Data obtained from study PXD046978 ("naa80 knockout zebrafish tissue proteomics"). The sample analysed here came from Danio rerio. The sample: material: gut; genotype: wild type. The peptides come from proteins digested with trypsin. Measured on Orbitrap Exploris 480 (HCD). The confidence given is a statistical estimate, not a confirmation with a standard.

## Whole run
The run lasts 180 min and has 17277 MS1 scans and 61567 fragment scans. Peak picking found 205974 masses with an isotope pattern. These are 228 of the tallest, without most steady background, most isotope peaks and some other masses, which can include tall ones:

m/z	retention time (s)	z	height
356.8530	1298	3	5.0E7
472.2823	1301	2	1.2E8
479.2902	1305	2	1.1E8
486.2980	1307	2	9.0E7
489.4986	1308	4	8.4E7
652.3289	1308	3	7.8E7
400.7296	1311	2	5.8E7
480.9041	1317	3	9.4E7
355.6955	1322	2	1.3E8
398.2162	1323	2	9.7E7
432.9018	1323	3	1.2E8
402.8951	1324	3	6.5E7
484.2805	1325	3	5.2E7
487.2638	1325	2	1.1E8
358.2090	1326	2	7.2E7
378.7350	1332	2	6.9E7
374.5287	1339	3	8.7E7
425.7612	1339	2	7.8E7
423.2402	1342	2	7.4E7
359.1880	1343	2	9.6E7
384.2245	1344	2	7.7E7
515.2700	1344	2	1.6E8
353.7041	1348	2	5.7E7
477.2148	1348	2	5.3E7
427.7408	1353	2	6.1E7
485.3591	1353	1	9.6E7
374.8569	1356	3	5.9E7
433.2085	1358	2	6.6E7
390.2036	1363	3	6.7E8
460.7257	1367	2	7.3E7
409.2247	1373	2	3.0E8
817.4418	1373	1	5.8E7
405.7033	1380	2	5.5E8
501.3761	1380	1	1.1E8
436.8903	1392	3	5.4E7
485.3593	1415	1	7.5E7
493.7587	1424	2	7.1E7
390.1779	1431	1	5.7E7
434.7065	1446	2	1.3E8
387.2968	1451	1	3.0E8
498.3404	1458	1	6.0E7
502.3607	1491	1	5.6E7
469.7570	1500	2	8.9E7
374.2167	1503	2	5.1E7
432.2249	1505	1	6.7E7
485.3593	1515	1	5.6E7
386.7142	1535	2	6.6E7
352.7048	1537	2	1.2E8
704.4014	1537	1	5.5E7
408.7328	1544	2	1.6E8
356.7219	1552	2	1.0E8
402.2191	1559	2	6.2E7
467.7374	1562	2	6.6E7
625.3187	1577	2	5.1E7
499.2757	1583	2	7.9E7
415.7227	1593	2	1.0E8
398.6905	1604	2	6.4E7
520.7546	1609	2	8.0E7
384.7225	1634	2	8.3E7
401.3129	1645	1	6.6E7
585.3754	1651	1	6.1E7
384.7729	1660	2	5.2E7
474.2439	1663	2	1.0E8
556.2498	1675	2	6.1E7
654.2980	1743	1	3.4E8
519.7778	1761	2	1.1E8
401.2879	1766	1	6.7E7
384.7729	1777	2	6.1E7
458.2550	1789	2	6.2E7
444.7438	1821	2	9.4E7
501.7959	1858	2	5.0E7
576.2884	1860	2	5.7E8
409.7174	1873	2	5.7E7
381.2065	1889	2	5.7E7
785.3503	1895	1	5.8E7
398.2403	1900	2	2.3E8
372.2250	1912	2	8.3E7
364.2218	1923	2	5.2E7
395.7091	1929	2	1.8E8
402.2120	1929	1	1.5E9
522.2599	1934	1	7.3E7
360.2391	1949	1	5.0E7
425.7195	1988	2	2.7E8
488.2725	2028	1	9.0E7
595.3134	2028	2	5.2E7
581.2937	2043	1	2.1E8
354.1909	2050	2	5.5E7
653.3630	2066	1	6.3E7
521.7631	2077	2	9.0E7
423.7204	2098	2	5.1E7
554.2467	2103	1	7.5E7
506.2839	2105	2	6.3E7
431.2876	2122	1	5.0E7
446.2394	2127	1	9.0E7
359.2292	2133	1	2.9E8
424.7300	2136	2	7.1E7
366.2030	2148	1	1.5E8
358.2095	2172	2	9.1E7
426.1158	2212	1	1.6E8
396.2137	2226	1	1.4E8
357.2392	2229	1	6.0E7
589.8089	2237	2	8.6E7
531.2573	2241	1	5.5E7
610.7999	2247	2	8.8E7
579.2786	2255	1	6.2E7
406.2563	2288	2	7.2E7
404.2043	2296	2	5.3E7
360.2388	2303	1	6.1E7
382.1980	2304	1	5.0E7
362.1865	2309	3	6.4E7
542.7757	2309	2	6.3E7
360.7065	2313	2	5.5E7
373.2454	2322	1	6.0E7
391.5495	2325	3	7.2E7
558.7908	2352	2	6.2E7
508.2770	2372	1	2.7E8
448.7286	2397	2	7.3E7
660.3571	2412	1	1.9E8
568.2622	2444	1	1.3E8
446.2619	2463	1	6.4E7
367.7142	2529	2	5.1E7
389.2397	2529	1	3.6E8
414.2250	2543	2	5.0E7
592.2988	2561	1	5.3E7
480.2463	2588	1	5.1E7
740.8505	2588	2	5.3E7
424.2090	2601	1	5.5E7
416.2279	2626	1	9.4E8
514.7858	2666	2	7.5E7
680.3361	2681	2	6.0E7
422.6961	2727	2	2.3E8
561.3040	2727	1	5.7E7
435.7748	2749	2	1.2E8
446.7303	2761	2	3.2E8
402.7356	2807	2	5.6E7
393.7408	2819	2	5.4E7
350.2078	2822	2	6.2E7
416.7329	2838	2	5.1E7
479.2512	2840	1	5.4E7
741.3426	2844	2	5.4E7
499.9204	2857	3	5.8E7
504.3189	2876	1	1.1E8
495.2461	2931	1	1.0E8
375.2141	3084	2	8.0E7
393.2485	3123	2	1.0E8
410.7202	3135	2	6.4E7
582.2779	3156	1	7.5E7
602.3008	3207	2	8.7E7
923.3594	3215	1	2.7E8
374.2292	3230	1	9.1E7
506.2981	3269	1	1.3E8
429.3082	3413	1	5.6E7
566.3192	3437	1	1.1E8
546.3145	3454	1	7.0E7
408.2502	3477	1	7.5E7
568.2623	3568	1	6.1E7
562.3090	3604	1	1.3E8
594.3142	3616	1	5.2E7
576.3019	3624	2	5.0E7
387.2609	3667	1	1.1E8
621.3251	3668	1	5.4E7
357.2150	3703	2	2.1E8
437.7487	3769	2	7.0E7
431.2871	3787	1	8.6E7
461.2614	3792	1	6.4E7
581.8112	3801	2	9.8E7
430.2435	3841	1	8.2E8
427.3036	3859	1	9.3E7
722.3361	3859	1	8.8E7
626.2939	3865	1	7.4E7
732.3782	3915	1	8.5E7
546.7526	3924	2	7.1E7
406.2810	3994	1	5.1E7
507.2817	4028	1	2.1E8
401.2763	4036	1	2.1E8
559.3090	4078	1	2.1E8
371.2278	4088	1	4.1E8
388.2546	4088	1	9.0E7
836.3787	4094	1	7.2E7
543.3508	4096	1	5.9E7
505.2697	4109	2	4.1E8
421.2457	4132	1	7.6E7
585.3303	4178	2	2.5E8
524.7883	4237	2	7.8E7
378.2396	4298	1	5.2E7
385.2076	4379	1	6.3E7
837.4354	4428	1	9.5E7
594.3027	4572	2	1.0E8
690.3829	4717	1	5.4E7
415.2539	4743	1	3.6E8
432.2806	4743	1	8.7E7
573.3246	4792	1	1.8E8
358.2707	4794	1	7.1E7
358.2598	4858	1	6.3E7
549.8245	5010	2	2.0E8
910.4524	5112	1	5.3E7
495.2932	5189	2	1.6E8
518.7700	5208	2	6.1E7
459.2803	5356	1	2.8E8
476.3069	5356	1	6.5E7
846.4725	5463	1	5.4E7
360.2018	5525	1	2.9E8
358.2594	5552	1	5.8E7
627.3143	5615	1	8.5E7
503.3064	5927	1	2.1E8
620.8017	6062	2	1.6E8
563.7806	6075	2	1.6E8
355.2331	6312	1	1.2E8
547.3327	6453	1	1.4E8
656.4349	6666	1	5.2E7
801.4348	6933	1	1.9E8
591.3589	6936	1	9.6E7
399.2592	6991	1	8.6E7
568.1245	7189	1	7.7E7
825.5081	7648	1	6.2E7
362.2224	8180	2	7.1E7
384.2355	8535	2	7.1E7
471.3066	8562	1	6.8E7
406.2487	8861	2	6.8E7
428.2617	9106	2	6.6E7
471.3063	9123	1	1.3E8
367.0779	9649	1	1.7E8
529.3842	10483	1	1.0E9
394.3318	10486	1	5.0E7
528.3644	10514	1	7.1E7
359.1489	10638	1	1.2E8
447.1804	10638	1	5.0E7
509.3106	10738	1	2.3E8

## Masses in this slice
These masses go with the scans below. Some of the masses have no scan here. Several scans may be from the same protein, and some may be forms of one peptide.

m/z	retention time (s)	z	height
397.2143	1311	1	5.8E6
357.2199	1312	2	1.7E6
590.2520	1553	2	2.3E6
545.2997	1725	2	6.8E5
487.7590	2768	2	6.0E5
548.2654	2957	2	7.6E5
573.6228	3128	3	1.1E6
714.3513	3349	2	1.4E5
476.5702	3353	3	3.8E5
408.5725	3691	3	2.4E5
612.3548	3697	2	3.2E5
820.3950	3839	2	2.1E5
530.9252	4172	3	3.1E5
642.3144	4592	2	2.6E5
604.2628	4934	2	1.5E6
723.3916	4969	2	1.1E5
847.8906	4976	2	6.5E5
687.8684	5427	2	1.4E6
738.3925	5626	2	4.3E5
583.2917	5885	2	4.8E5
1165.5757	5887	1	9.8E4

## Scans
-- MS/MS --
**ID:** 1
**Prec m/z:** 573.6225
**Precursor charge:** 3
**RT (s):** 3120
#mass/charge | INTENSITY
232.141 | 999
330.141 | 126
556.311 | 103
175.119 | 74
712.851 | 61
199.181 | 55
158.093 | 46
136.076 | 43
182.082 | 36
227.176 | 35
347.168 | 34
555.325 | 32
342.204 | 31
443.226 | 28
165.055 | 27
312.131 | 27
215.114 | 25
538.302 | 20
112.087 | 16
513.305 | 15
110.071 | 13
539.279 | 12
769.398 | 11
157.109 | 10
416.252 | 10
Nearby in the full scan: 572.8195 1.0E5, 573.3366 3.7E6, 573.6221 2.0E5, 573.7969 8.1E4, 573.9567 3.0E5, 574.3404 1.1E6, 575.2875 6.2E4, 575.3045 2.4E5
Proposed sequence: KRPSFVGVDHADDLY
Chance of being right: 0.60
Close rivals: other (confidence 0.40)
Fragment annotation: b13²⁺ (712.851), immonium Y (136.076), y1 (182.082), immonium R-NH3 (112.087), immonium H (110.071), b14²⁺ (769.398)

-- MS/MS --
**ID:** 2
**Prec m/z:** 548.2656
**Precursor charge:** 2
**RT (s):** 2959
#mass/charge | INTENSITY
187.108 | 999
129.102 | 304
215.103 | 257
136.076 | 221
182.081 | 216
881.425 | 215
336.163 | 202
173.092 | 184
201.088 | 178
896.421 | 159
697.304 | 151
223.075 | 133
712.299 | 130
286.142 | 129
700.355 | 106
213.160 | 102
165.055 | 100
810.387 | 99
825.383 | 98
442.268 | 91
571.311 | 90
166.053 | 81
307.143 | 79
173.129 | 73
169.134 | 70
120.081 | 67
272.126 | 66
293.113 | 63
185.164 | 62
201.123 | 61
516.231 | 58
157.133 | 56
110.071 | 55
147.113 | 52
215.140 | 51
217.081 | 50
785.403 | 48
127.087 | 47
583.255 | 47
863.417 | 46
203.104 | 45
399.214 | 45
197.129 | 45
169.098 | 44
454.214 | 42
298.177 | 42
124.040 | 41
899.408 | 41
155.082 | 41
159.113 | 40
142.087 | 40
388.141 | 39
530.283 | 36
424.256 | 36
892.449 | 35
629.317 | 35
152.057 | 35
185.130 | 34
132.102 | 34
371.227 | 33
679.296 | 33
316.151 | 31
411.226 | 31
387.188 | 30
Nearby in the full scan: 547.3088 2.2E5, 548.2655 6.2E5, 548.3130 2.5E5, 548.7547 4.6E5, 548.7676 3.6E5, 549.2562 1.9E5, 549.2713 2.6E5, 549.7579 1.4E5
Proposed sequence: DVALKEEEY
Chance of being right: 0.99
Close rivals: none found
Fragment annotation: a2 (187.108), b2 (215.103), immonium Y (136.076), y1 (182.081), y7 (881.425), y5 (697.304), b3 (286.142), y6 (810.387), int ALKE (442.268), y2-H2O (293.113), int KEEE (516.231), int AL-CO (157.133), b7 (785.403), y7-H2O (863.417), int AL (185.130), int LKE (371.227), y5-H2O (679.296), int KEE (387.188)

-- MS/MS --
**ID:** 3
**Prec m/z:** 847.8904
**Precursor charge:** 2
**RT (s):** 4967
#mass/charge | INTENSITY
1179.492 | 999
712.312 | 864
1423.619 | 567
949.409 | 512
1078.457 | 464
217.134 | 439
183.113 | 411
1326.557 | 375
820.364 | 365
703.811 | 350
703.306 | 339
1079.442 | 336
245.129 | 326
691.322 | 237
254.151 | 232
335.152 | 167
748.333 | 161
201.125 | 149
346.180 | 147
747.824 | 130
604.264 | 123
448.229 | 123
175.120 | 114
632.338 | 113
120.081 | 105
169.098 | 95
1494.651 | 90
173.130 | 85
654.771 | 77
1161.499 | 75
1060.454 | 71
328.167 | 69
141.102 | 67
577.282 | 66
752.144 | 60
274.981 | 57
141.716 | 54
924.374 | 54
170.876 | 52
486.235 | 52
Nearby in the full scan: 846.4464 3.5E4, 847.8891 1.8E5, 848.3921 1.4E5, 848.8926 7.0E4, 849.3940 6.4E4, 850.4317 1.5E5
Proposed sequence: ISAPFTEEENELC[Carbamidomethyl]R
Chance of being right: 0.99
Close rivals: none found
Fragment annotation: y9 (1179.492), y11²⁺ (712.312), y11 (1423.619), y7 (949.409), y8 (1078.457), int PF-CO (217.134), b2-H2O (183.113), y10 (1326.557), y6 (820.364), y11-NH3²⁺ (703.811), y11-H2O²⁺ (703.306), int PF (245.129), y5 (691.322), b3-H2O (254.151), y2 (335.152), y12²⁺+i (748.333), b2 (201.125), int PFT (346.180), y12²⁺ (747.824), int PFTEE (604.264), y3 (448.229), y1 (175.120), immonium F (120.081), int AP (169.098), y12 (1494.651), a2 (173.130), y10-H2O²⁺ (654.771), y9-H2O (1161.499), y8-H2O (1060.454), int PFT-H2O (328.167), int AP-CO (141.102), y4 (577.282)

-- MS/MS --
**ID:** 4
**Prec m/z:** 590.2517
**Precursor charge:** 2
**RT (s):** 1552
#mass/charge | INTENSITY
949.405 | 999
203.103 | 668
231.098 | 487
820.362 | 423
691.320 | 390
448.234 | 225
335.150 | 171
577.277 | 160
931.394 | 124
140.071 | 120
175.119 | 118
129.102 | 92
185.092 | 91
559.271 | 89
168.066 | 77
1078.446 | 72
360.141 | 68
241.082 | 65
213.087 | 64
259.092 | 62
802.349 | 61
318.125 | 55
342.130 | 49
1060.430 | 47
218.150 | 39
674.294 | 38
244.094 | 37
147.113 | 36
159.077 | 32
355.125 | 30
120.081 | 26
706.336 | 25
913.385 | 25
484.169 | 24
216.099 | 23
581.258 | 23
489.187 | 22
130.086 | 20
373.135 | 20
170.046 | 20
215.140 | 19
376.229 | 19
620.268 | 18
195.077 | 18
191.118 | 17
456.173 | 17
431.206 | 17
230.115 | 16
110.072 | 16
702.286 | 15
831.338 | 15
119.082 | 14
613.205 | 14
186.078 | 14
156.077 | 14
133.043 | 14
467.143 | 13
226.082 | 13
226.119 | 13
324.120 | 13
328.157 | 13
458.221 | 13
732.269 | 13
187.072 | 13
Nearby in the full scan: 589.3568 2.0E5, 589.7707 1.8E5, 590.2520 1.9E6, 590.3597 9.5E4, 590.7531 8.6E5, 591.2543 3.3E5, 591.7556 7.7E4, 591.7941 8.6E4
Compared with scan 3, the neutral mass is about 515.28 Da lighter. Recurring here: scan 3's y1, y2, y3, y4, y5, y6, y7 and y8.
Proposed sequence: TEEENELC[Carbamidomethyl]R
Chance of being right: 0.99
Close rivals: none found
Fragment annotation: y7 (949.405), a2 (203.103), b2 (231.098), y6 (820.362), y5 (691.320), y3 (448.234), y2 (335.150), y4 (577.277), y7-H2O (931.394), y1 (175.119), y4-H2O (559.271), y8 (1078.446), b3 (360.141), int EE-H2O (241.082), b2-H2O (213.087), int EE (259.092), y6-H2O (802.349), y2-NH3 (318.125), b3-H2O (342.130), y8-H2O (1060.430), y5-NH3 (674.294), int EN (244.094), int EEN-H2O (355.125), int EN-CO (216.099), b4 (489.187), int EEN (373.135), y3-NH3 (431.206), immonium C(cam) (133.043), int EN-H2O (226.082), b6 (732.269)

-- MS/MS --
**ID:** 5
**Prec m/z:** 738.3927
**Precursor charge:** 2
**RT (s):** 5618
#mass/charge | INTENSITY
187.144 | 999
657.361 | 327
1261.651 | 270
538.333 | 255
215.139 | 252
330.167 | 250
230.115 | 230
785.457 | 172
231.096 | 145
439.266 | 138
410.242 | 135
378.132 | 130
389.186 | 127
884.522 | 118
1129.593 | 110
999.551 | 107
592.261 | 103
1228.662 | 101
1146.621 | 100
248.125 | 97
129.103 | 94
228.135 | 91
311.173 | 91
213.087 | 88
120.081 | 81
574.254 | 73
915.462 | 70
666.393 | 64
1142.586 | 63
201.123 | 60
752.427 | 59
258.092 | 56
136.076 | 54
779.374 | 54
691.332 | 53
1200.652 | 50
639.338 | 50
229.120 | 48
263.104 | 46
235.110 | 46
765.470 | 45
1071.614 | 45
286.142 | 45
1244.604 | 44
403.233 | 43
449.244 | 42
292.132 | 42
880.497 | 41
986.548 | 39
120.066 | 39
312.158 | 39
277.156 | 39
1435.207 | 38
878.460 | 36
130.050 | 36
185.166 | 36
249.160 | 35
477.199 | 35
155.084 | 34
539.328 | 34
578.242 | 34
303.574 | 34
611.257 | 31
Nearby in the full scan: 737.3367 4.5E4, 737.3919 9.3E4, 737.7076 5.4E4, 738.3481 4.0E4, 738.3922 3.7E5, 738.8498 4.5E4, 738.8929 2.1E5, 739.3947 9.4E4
Proposed sequence: TLDFDVKPGGVVQT
Chance of being right: 0.99
Close rivals: none found
Fragment annotation: a2 (187.144), y7 (657.361), y12 (1261.651), b2 (215.139), b3 (330.167), y2-H2O (230.115), y8 (785.457), y2-NH3 (231.096), int PGGVV (410.242), int DFD (378.132), y9 (884.522), b11 (1129.593), y10 (999.551), b5 (592.261), b12 (1228.662), y11 (1146.621), y2 (248.125), int VQ (228.135), int PGGV (311.173), immonium F (120.081), b5-H2O (574.254), int LD-CO (201.123), b6 (691.332), int LD (229.120), int DF (263.104), int DF-CO (235.110), y1 (120.066), b3-H2O (312.158), int DFDV (477.199), int PG (155.084)

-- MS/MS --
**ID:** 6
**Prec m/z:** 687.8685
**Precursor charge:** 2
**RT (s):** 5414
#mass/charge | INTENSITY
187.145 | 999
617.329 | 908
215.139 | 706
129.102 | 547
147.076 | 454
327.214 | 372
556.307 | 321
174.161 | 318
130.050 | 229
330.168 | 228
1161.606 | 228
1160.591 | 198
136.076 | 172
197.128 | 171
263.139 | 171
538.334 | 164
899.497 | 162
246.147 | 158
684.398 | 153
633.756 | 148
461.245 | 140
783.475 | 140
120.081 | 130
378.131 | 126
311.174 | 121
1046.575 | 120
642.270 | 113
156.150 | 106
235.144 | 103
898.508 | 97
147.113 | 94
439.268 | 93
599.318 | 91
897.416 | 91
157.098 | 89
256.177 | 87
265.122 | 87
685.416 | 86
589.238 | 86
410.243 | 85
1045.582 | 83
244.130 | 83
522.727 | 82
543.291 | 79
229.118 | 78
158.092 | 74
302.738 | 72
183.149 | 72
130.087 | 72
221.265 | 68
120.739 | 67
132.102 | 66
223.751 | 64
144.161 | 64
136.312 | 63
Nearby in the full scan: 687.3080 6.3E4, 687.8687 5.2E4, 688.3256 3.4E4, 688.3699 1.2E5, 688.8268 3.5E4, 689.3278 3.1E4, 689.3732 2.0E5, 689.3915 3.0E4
Relative to scan 5, this peptide measures about 101.05 Da lighter. Shared peaks include that scan's b2 and b3. Shifted by that mass: scan 5's y2 to 147.076 (y1 here), y7 to 556.307 (y6 here), y8 to 684.398 (y7 here), y9 to 783.475 (y8 here), y10 to 898.508 (y9 here).
Proposed sequence: TLDFDVKPGGVVQ
Chance of being right: 0.99
Close rivals: none found
Fragment annotation: a2 (187.145), b2 (215.139), int GV-CO (129.102), y1 (147.076), y6 (556.307), y1-NH3 (130.050), b3 (330.168), y11 (1160.591), b2-H2O (197.128), y2 (246.147), y7 (684.398), y8 (783.475), immonium F (120.081), int DFD (378.131), int PGGV (311.174), y9 (898.508), int GV (157.098), int PGGVV (410.243), y10 (1045.582), y2-NH3 (229.118)

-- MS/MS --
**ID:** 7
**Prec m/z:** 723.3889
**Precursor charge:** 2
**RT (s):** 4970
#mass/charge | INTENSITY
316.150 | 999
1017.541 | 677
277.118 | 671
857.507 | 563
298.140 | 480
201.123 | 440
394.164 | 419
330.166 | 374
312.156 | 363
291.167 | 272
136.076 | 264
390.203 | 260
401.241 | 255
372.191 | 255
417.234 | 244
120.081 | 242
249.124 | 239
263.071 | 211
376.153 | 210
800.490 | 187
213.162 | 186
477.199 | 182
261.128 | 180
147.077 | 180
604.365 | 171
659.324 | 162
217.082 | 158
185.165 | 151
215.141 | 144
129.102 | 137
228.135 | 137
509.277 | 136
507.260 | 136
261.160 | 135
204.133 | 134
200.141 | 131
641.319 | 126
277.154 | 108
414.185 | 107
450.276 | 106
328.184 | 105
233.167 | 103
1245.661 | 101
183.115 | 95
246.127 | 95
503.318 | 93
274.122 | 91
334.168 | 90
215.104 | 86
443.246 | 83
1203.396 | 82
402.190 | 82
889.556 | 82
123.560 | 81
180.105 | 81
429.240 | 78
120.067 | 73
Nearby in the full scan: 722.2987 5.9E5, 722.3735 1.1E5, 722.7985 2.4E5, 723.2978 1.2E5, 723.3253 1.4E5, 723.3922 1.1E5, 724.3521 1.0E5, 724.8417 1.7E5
Proposed sequence: LSDIC[Carbamidomethyl]GPVTIVSGK
Chance of being right: 0.99
Close rivals: none found
Fragment annotation: b3 (316.150), y10 (1017.541), y9 (857.507), b3-H2O (298.140), b2 (201.123), y3 (291.167), a4 (401.241), y8 (800.490), y6 (604.365), y1-H2O (129.102), y10²⁺ (509.277), y2 (204.133), y12 (1245.661), b2-H2O (183.115), y5 (503.318), b4 (429.240)

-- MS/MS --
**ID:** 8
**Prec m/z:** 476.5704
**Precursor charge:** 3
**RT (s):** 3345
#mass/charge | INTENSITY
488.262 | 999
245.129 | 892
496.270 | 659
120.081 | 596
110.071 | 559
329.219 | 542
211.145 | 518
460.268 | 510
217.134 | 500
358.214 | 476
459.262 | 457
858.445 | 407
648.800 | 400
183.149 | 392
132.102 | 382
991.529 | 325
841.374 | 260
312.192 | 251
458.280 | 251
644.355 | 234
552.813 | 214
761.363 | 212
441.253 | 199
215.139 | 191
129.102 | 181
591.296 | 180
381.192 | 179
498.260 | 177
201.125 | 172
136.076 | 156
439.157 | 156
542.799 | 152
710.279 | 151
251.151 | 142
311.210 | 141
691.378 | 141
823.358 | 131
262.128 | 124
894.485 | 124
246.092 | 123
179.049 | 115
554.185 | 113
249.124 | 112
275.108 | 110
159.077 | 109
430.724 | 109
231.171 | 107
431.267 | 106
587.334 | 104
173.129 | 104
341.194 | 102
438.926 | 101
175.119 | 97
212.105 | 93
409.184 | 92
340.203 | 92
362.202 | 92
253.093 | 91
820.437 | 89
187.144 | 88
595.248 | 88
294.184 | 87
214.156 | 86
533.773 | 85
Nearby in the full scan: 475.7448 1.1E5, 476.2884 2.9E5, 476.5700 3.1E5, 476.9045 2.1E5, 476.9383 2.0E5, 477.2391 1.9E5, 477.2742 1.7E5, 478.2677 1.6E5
Proposed sequence: RPSFVGVDHADDL
Chance of being right: 0.99
Close rivals: none found
Fragment annotation: b4 (488.262), immonium F (120.081), immonium H (110.071), a4 (460.268), b8 (858.445), b12²⁺ (648.800), y1 (132.102), y8 (841.374), b6 (644.355), b11²⁺ (591.296), b9²⁺ (498.260), int DHAD (439.157), y8-H2O (823.358), b5 (587.334), b3 (341.194), int GVDH (409.184), b10²⁺ (533.773)

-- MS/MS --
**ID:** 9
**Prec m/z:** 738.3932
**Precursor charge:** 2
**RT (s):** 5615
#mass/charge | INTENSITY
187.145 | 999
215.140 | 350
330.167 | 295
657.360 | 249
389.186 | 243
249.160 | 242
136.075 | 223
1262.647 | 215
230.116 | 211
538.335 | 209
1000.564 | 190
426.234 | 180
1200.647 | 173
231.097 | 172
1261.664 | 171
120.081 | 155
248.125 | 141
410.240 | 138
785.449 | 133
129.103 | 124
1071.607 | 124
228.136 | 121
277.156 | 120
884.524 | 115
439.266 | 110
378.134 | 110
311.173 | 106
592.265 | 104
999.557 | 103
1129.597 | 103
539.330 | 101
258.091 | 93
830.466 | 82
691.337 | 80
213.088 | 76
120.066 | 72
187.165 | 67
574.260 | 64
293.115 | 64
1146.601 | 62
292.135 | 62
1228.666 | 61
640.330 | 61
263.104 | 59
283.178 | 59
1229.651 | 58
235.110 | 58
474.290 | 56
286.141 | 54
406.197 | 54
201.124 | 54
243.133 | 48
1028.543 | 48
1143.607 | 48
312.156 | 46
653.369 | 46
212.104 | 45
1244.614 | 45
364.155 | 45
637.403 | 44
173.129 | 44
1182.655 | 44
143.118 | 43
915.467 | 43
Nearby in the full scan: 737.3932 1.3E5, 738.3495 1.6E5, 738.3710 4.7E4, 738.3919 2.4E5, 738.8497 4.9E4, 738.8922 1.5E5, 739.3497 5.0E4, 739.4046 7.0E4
The same precursor as scan 5 and at about the same time. Shared peaks include that scan's b12, y1, y2, y7, y8, y9, y10 and y12.
Proposed sequence: TLDFDVKPGGVVQT
Chance of being right: 0.99
Close rivals: none found
Fragment annotation: a2 (187.145), b2 (215.140), b3 (330.167), y7 (657.360), y2-H2O (230.116), y2-NH3 (231.097), y12 (1261.664), immonium F (120.081), y2 (248.125), int PGGVV (410.240), y8 (785.449), int VQ (228.136), y9 (884.524), int DFD (378.134), int PGGV (311.173), b5 (592.265), y10 (999.557), b11 (1129.597), b6 (691.337), y1 (120.066), b5-H2O (574.260), b12 (1228.666), y7-NH3 (640.330), int DF (263.104), int KPG (283.178), int DF-CO (235.110), b3-H2O (312.156), int PGG (212.104), y12-NH3 (1244.614)

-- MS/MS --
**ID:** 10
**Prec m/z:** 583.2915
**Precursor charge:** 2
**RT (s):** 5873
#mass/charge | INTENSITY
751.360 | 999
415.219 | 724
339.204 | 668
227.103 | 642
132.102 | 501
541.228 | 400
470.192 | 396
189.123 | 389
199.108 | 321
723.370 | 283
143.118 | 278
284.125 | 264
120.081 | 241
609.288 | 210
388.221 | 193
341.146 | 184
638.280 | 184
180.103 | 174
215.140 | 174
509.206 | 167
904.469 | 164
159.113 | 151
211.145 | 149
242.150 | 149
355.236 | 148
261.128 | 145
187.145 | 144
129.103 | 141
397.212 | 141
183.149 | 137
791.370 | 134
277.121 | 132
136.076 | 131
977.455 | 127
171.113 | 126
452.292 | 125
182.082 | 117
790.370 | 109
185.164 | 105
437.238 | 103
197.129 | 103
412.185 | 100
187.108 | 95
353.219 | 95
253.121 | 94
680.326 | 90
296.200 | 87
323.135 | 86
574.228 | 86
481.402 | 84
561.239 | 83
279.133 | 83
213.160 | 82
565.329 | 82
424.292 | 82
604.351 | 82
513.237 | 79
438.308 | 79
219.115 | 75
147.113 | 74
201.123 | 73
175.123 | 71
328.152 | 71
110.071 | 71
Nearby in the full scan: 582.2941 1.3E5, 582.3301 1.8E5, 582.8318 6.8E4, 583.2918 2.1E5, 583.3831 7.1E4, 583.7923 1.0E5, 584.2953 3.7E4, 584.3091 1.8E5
Proposed sequence: APGGEEPLPEGL
Chance of being right: 0.99
Close rivals: none found
Fragment annotation: b8 (751.360), y4 (415.219), y1 (132.102), b6 (541.228), int PGGEE (470.192), y2 (189.123), a8 (723.370), int PEG (284.125), int PGGE (341.146), b7 (638.280), y4-H2O (397.212), b10 (977.455), y2-H2O (171.113), int EPLP (437.238), b5 (412.185)

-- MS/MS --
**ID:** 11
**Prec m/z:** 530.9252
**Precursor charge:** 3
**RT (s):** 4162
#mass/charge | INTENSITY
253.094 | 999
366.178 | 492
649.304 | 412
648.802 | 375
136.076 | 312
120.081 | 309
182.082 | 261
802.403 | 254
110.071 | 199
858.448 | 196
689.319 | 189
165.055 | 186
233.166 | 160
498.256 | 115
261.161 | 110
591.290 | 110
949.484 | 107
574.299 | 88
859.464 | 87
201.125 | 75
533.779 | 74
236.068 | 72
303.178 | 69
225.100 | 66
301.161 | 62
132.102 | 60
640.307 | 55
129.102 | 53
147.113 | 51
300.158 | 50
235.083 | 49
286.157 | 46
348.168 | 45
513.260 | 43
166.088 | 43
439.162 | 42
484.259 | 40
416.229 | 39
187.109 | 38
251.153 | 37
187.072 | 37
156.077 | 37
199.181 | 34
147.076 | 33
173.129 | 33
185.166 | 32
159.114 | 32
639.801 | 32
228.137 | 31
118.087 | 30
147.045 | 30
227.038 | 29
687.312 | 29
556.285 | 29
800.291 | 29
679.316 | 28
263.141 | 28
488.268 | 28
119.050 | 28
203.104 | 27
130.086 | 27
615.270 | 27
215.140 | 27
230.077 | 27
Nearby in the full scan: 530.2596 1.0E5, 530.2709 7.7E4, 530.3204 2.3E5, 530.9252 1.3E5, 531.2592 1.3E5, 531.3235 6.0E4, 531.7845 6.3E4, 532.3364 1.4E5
Compared with scan 8, the neutral mass is about 163.06 Da heavier. Shared peaks include that scan's b4, b8, b9²⁺, b10²⁺, b11²⁺ and b12²⁺.
Proposed sequence: RPSFVGVDHADDLY
Chance of being right: 0.99
Close rivals: none found
Fragment annotation: b12²⁺+i (649.304), b12²⁺ (648.802), immonium Y (136.076), immonium F (120.081), y1 (182.082), immonium H (110.071), b8 (858.448), b9²⁺ (498.256), b11²⁺ (591.290), b10²⁺ (533.779), int DHAD (439.162), b12-H2O²⁺ (639.801), b4 (488.268)

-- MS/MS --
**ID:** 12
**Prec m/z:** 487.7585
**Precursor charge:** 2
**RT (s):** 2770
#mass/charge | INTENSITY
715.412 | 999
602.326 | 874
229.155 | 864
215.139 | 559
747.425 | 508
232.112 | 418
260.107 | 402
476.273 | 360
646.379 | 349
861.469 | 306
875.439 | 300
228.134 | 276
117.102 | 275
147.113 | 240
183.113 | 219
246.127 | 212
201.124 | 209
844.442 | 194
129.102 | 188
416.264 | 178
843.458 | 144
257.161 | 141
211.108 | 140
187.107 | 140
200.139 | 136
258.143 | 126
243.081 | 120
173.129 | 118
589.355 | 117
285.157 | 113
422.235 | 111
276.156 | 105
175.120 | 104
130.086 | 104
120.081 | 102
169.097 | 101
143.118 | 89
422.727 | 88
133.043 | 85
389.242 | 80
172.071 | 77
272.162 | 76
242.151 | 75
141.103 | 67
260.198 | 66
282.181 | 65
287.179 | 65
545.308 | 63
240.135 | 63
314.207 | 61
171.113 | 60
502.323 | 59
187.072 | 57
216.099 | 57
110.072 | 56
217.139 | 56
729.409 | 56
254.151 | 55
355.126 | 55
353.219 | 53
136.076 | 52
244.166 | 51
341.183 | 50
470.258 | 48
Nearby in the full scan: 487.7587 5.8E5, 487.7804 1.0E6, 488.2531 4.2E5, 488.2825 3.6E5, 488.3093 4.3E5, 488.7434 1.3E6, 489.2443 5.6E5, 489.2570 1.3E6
Proposed sequence: VC[Carbamidomethyl]LGEGLAR
Chance of being right: 0.99
Close rivals: none found
Fragment annotation: y7 (715.412), y6 (602.326), a2 (232.112), b2 (260.107), y8 (875.439), y4 (416.264), y1 (175.120), immonium C(cam) (133.043), int GLA (242.151), y5 (545.308)

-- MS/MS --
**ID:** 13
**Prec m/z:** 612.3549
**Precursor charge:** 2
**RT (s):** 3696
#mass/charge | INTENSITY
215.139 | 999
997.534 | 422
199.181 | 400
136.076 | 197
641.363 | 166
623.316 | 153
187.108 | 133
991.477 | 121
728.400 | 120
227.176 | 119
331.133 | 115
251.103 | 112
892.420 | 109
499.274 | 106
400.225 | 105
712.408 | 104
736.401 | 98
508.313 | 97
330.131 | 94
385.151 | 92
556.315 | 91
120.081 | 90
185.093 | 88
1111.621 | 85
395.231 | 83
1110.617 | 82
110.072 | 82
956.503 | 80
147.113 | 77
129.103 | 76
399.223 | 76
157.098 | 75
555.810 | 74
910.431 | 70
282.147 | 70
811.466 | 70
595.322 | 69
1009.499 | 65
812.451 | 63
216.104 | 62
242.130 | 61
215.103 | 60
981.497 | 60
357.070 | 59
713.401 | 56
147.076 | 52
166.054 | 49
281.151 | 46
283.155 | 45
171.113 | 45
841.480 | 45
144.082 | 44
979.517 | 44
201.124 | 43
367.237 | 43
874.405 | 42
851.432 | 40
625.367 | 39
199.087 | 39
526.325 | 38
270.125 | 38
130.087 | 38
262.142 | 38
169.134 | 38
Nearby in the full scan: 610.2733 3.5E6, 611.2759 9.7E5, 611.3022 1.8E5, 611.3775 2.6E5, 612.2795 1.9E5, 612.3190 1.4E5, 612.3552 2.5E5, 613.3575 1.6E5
Proposed sequence: ILGEVSHIIDK
Chance of being right: 0.99
Close rivals: none found
Fragment annotation: y9 (997.534), a2 (199.181), b2 (227.176), y9²⁺ (499.274), y6 (712.408), b7 (736.401), y10²⁺+i (556.315), y10+i (1111.621), b4-H2O (395.231), y10 (1110.617), immonium H (110.072), y1 (147.113), y1-H2O (129.103), int LGEV (399.223), y10²⁺ (555.810), y7 (811.466), y9-H2O (979.517), y5 (625.367), y1-NH3 (130.087), y2 (262.142)

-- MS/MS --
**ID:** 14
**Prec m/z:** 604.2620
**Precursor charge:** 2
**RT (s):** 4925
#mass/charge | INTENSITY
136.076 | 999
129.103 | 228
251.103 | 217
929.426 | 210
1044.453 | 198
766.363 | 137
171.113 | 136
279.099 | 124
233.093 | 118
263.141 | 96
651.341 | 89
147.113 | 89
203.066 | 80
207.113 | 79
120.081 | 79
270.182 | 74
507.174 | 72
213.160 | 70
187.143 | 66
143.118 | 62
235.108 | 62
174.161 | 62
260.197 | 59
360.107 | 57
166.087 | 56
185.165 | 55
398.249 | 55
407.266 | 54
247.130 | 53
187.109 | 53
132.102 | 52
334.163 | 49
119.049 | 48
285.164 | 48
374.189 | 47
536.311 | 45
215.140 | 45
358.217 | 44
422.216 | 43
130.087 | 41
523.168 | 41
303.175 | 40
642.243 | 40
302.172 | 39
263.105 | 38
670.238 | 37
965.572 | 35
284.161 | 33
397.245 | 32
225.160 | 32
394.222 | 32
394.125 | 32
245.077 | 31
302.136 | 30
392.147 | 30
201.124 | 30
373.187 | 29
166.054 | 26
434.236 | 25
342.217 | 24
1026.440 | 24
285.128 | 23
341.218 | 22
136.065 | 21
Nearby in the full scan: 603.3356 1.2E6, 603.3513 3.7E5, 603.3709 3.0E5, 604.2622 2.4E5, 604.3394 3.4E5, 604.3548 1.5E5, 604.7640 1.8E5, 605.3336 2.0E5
Proposed sequence: YDYDDEFLK
Chance of being right: 0.99
Close rivals: none found
Fragment annotation: immonium Y (136.076), y1-H2O (129.103), a2 (251.103), y7 (929.426), y8 (1044.453), y6 (766.363), b2 (279.099), y5 (651.341), y1 (147.113), immonium F (120.081), int DDEF (507.174), y2 (260.197), int DDE (360.107), y3 (407.266), y4 (536.311), y1-NH3 (130.087), int YDDE (523.168), int DYD (394.125), int DE (245.077), int DEF (392.147), y8-H2O (1026.440)

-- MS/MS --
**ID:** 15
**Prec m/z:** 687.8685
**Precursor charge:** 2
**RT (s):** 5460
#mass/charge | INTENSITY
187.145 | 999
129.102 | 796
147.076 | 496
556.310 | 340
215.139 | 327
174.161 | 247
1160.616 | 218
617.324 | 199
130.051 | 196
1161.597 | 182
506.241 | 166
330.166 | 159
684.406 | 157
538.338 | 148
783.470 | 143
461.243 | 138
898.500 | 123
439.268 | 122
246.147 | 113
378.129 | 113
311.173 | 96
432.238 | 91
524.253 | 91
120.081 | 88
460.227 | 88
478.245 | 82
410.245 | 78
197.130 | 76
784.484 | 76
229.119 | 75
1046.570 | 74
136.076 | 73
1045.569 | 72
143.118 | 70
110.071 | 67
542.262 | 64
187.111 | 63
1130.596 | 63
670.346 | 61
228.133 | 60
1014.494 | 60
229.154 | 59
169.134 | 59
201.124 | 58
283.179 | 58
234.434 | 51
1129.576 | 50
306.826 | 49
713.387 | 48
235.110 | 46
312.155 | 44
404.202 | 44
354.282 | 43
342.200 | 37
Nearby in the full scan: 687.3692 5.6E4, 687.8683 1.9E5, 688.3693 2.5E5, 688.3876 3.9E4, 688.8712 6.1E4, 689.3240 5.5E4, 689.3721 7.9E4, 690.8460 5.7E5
The same precursor as scan 6. The peaks in common include scan 6's b3, y1, y2, y6, y7, y8, y9 and y10.
Proposed sequence: TLDFDVKPGGVVQ
Chance of being right: 0.99
Close rivals: none found
Fragment annotation: a2 (187.145), y1 (147.076), y6 (556.310), b2 (215.139), y1-NH3 (130.051), b3 (330.166), y7 (684.406), y8 (783.470), y9 (898.500), y2 (246.147), int DFD (378.129), int PGGV (311.173), immonium F (120.081), b9-H2O²⁺ (478.245), b2-H2O (197.130), y2-NH3 (229.119), y10+i (1046.570), y10 (1045.569), y2-H2O (228.133), int KPG (283.179), b3-H2O (312.155)

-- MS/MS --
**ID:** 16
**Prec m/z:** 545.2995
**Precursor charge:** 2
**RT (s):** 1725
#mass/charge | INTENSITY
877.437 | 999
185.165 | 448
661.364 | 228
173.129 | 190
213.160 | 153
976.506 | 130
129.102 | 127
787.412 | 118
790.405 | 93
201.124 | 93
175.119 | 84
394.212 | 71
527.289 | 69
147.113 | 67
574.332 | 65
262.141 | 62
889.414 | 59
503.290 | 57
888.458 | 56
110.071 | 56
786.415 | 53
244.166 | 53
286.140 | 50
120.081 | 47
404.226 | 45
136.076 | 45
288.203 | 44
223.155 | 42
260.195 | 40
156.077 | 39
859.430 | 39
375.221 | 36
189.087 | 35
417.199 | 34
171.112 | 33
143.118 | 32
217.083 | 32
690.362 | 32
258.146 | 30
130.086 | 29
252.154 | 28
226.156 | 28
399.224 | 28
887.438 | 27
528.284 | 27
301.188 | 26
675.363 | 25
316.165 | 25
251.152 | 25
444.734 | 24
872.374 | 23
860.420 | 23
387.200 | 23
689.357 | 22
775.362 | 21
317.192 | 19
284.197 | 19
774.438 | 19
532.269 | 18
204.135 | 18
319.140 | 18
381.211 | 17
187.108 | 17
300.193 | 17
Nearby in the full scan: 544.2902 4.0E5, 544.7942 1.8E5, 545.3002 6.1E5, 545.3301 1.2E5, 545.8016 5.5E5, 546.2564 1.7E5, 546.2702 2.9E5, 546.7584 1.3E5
Proposed sequence: IVSESAVTQR
Chance of being right: 0.99
Close rivals: none found
Fragment annotation: y8 (877.437), a2 (185.165), y6 (661.364), int VT-CO (173.129), b2 (213.160), y9 (976.506), y7 (790.405), int VT (201.124), y1 (175.119), y5 (574.332), y4 (503.290), y3 (404.226), y8-H2O (859.430), int SE-CO (189.087), int AV (171.112), int AV-CO (143.118), int SE (217.083), int SAV (258.146), y8-NH3 (860.420), y3-NH3 (387.200), int VS (187.108), b3 (300.193)

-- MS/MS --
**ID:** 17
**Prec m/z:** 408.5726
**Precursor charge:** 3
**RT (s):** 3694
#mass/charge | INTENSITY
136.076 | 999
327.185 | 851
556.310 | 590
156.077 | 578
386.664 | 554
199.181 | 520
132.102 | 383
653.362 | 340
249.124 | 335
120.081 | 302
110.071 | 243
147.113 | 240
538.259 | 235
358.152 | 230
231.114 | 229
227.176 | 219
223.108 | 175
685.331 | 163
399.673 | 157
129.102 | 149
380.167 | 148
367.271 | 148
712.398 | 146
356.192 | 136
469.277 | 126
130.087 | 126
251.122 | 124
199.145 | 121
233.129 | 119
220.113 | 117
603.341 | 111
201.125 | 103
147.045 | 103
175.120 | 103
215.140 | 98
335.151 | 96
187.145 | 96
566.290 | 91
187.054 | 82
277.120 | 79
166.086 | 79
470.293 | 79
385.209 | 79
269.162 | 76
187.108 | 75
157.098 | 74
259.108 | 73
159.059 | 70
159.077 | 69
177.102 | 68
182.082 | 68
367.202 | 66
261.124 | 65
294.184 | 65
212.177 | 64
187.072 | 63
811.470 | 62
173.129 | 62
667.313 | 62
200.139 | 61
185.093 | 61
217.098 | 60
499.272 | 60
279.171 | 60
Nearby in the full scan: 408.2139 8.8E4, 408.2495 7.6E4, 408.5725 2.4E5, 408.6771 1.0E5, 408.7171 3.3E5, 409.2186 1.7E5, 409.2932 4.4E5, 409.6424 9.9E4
The same neutral mass as scan 13, in a different charge state and at about the same time. Shared peaks include scan 13's b2, y1, y6, y7 and y9²⁺.
Proposed sequence: ILGEVSHIIDK
Chance of being right: 0.90
Close rivals: none found
Fragment annotation: a2 (199.181), immonium H (110.071), y1 (147.113), b2 (227.176), y1-H2O (129.102), y6 (712.398), y1-NH3 (130.087), y7 (811.470), y9²⁺ (499.272)

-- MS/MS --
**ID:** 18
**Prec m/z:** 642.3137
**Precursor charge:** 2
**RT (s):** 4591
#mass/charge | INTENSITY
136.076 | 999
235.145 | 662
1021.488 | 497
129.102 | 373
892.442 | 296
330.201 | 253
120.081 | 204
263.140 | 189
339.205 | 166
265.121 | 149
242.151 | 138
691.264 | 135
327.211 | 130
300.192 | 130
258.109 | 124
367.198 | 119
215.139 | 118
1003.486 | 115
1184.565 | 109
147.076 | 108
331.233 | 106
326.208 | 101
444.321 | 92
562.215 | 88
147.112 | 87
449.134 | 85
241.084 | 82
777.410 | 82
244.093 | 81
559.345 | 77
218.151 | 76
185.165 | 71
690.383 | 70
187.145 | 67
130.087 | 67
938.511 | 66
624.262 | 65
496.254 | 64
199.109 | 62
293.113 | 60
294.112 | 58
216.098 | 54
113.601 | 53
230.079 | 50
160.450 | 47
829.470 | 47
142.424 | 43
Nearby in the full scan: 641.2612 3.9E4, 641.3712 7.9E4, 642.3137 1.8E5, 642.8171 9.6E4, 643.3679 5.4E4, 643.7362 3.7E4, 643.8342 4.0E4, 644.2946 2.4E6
Proposed sequence: VYEDSMDLIAK
Chance of being right: 0.99
Close rivals: none found
Fragment annotation: immonium Y (136.076), a2 (235.145), y9 (1021.488), y1-H2O (129.102), y8 (892.442), b2 (263.140), int YE-CO (265.121), y9-H2O (1003.486), y10 (1184.565), y3 (331.233), y4 (444.321), y1 (147.112), int DSMD (449.134), y7 (777.410), y5 (559.345), y2 (218.151), y6 (690.383), y1-NH3 (130.087), int YE (293.113)

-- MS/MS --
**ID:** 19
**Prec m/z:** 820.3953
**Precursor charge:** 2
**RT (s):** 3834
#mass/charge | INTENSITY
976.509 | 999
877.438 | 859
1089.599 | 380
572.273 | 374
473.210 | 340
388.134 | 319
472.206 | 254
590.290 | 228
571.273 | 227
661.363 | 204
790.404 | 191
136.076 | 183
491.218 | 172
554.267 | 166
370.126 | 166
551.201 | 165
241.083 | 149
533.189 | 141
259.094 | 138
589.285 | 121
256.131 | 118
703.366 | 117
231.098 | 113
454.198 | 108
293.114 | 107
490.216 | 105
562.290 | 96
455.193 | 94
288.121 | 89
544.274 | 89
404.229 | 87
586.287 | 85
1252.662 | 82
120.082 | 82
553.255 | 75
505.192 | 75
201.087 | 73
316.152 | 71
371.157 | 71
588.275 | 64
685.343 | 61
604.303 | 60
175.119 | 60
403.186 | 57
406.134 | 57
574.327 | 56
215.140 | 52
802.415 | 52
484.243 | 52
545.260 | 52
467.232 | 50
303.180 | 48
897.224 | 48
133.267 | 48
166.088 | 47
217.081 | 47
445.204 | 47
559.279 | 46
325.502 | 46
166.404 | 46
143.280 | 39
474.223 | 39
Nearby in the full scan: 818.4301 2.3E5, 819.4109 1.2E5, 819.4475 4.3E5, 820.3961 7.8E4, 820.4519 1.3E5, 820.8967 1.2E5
Compared with scan 16, this peptide measures about 550.19 Da heavier. The peaks in common include scan 16's y1, y3, y5, y6, y7, y8 and y9.
Proposed sequence: EEEYIVSESAVTQR
Chance of being right: 0.99
Close rivals: none found
Fragment annotation: y9 (976.509), y8 (877.438), y10 (1089.599), b3 (388.134), y6 (661.363), y7 (790.404), immonium Y (136.076), b3-H2O (370.126), b4 (551.201), b2-H2O (241.083), b4-H2O (533.189), b2 (259.094), a2 (231.098), int EY (293.114), int ESA (288.121), y3 (404.229), y11 (1252.662), int VSE (316.152), y1 (175.119), int VSES (403.186), y5 (574.327), y2 (303.180), int SE (217.081)

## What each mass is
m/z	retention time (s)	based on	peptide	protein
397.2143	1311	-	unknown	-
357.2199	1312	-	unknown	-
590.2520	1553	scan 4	TEEENELC[Carbamidomethyl]R	ces2b
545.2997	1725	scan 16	IVSESAVTQR	mydgf
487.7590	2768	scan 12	VC[Carbamidomethyl]LGEGLAR	cyp2x9
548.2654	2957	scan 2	DVALKEEEY	mydgf
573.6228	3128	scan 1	KRPSFVGVDHADDLY (uncertain)	ces2b, if the peptide is right
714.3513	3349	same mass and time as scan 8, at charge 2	RPSFVGVDHADDL	ces2b
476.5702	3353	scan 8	RPSFVGVDHADDL	ces2b
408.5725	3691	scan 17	ILGEVSHIIDK	cyp2x9
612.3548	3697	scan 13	ILGEVSHIIDK	cyp2x9
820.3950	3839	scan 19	EEEYIVSESAVTQR	mydgf
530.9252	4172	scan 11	RPSFVGVDHADDLY	ces2b
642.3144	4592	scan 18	VYEDSMDLIAK	cs
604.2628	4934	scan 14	YDYDDEFLK	cyp2x9
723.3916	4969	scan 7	LSDIC[Carbamidomethyl]GPVTIVSGK	bms1
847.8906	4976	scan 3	ISAPFTEEENELC[Carbamidomethyl]R	ces2b
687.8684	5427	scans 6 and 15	TLDFDVKPGGVVQ	mydgf
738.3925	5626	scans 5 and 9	TLDFDVKPGGVVQT	mydgf
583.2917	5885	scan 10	APGGEEPLPEGL	cs
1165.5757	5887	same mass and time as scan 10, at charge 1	APGGEEPLPEGL	cs

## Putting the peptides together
- Scans 2, 5, 6, 9, 15, 16 and 19: 5 peptides of Myeloid-derived growth factor (mydgf, Q6DGL1). These scans cover residues 31-44 and 124-142 of its 164 residues.
- Scans 3, 4, 8 and 11: 4 peptides of Uncharacterized protein ces2b (ces2b, A0A8M9PZ17). These scans cover residues 1500-1513 and 1527-1540 of its 1611 residues. Scan 1 may belong here too.
- Scans 10 and 18: 2 peptides of Citrate synthase, mitochondrial (cs, Q7ZVY5). These scans cover residues 110-121 and 200-210 of its 468 residues.
- Scans 12, 13, 14 and 17: 3 peptides of Cytochrome P450 2X9 (cyp2x9, Q05AL5). These scans cover residues 144-154, 186-194 and 431-439 of its 491 residues.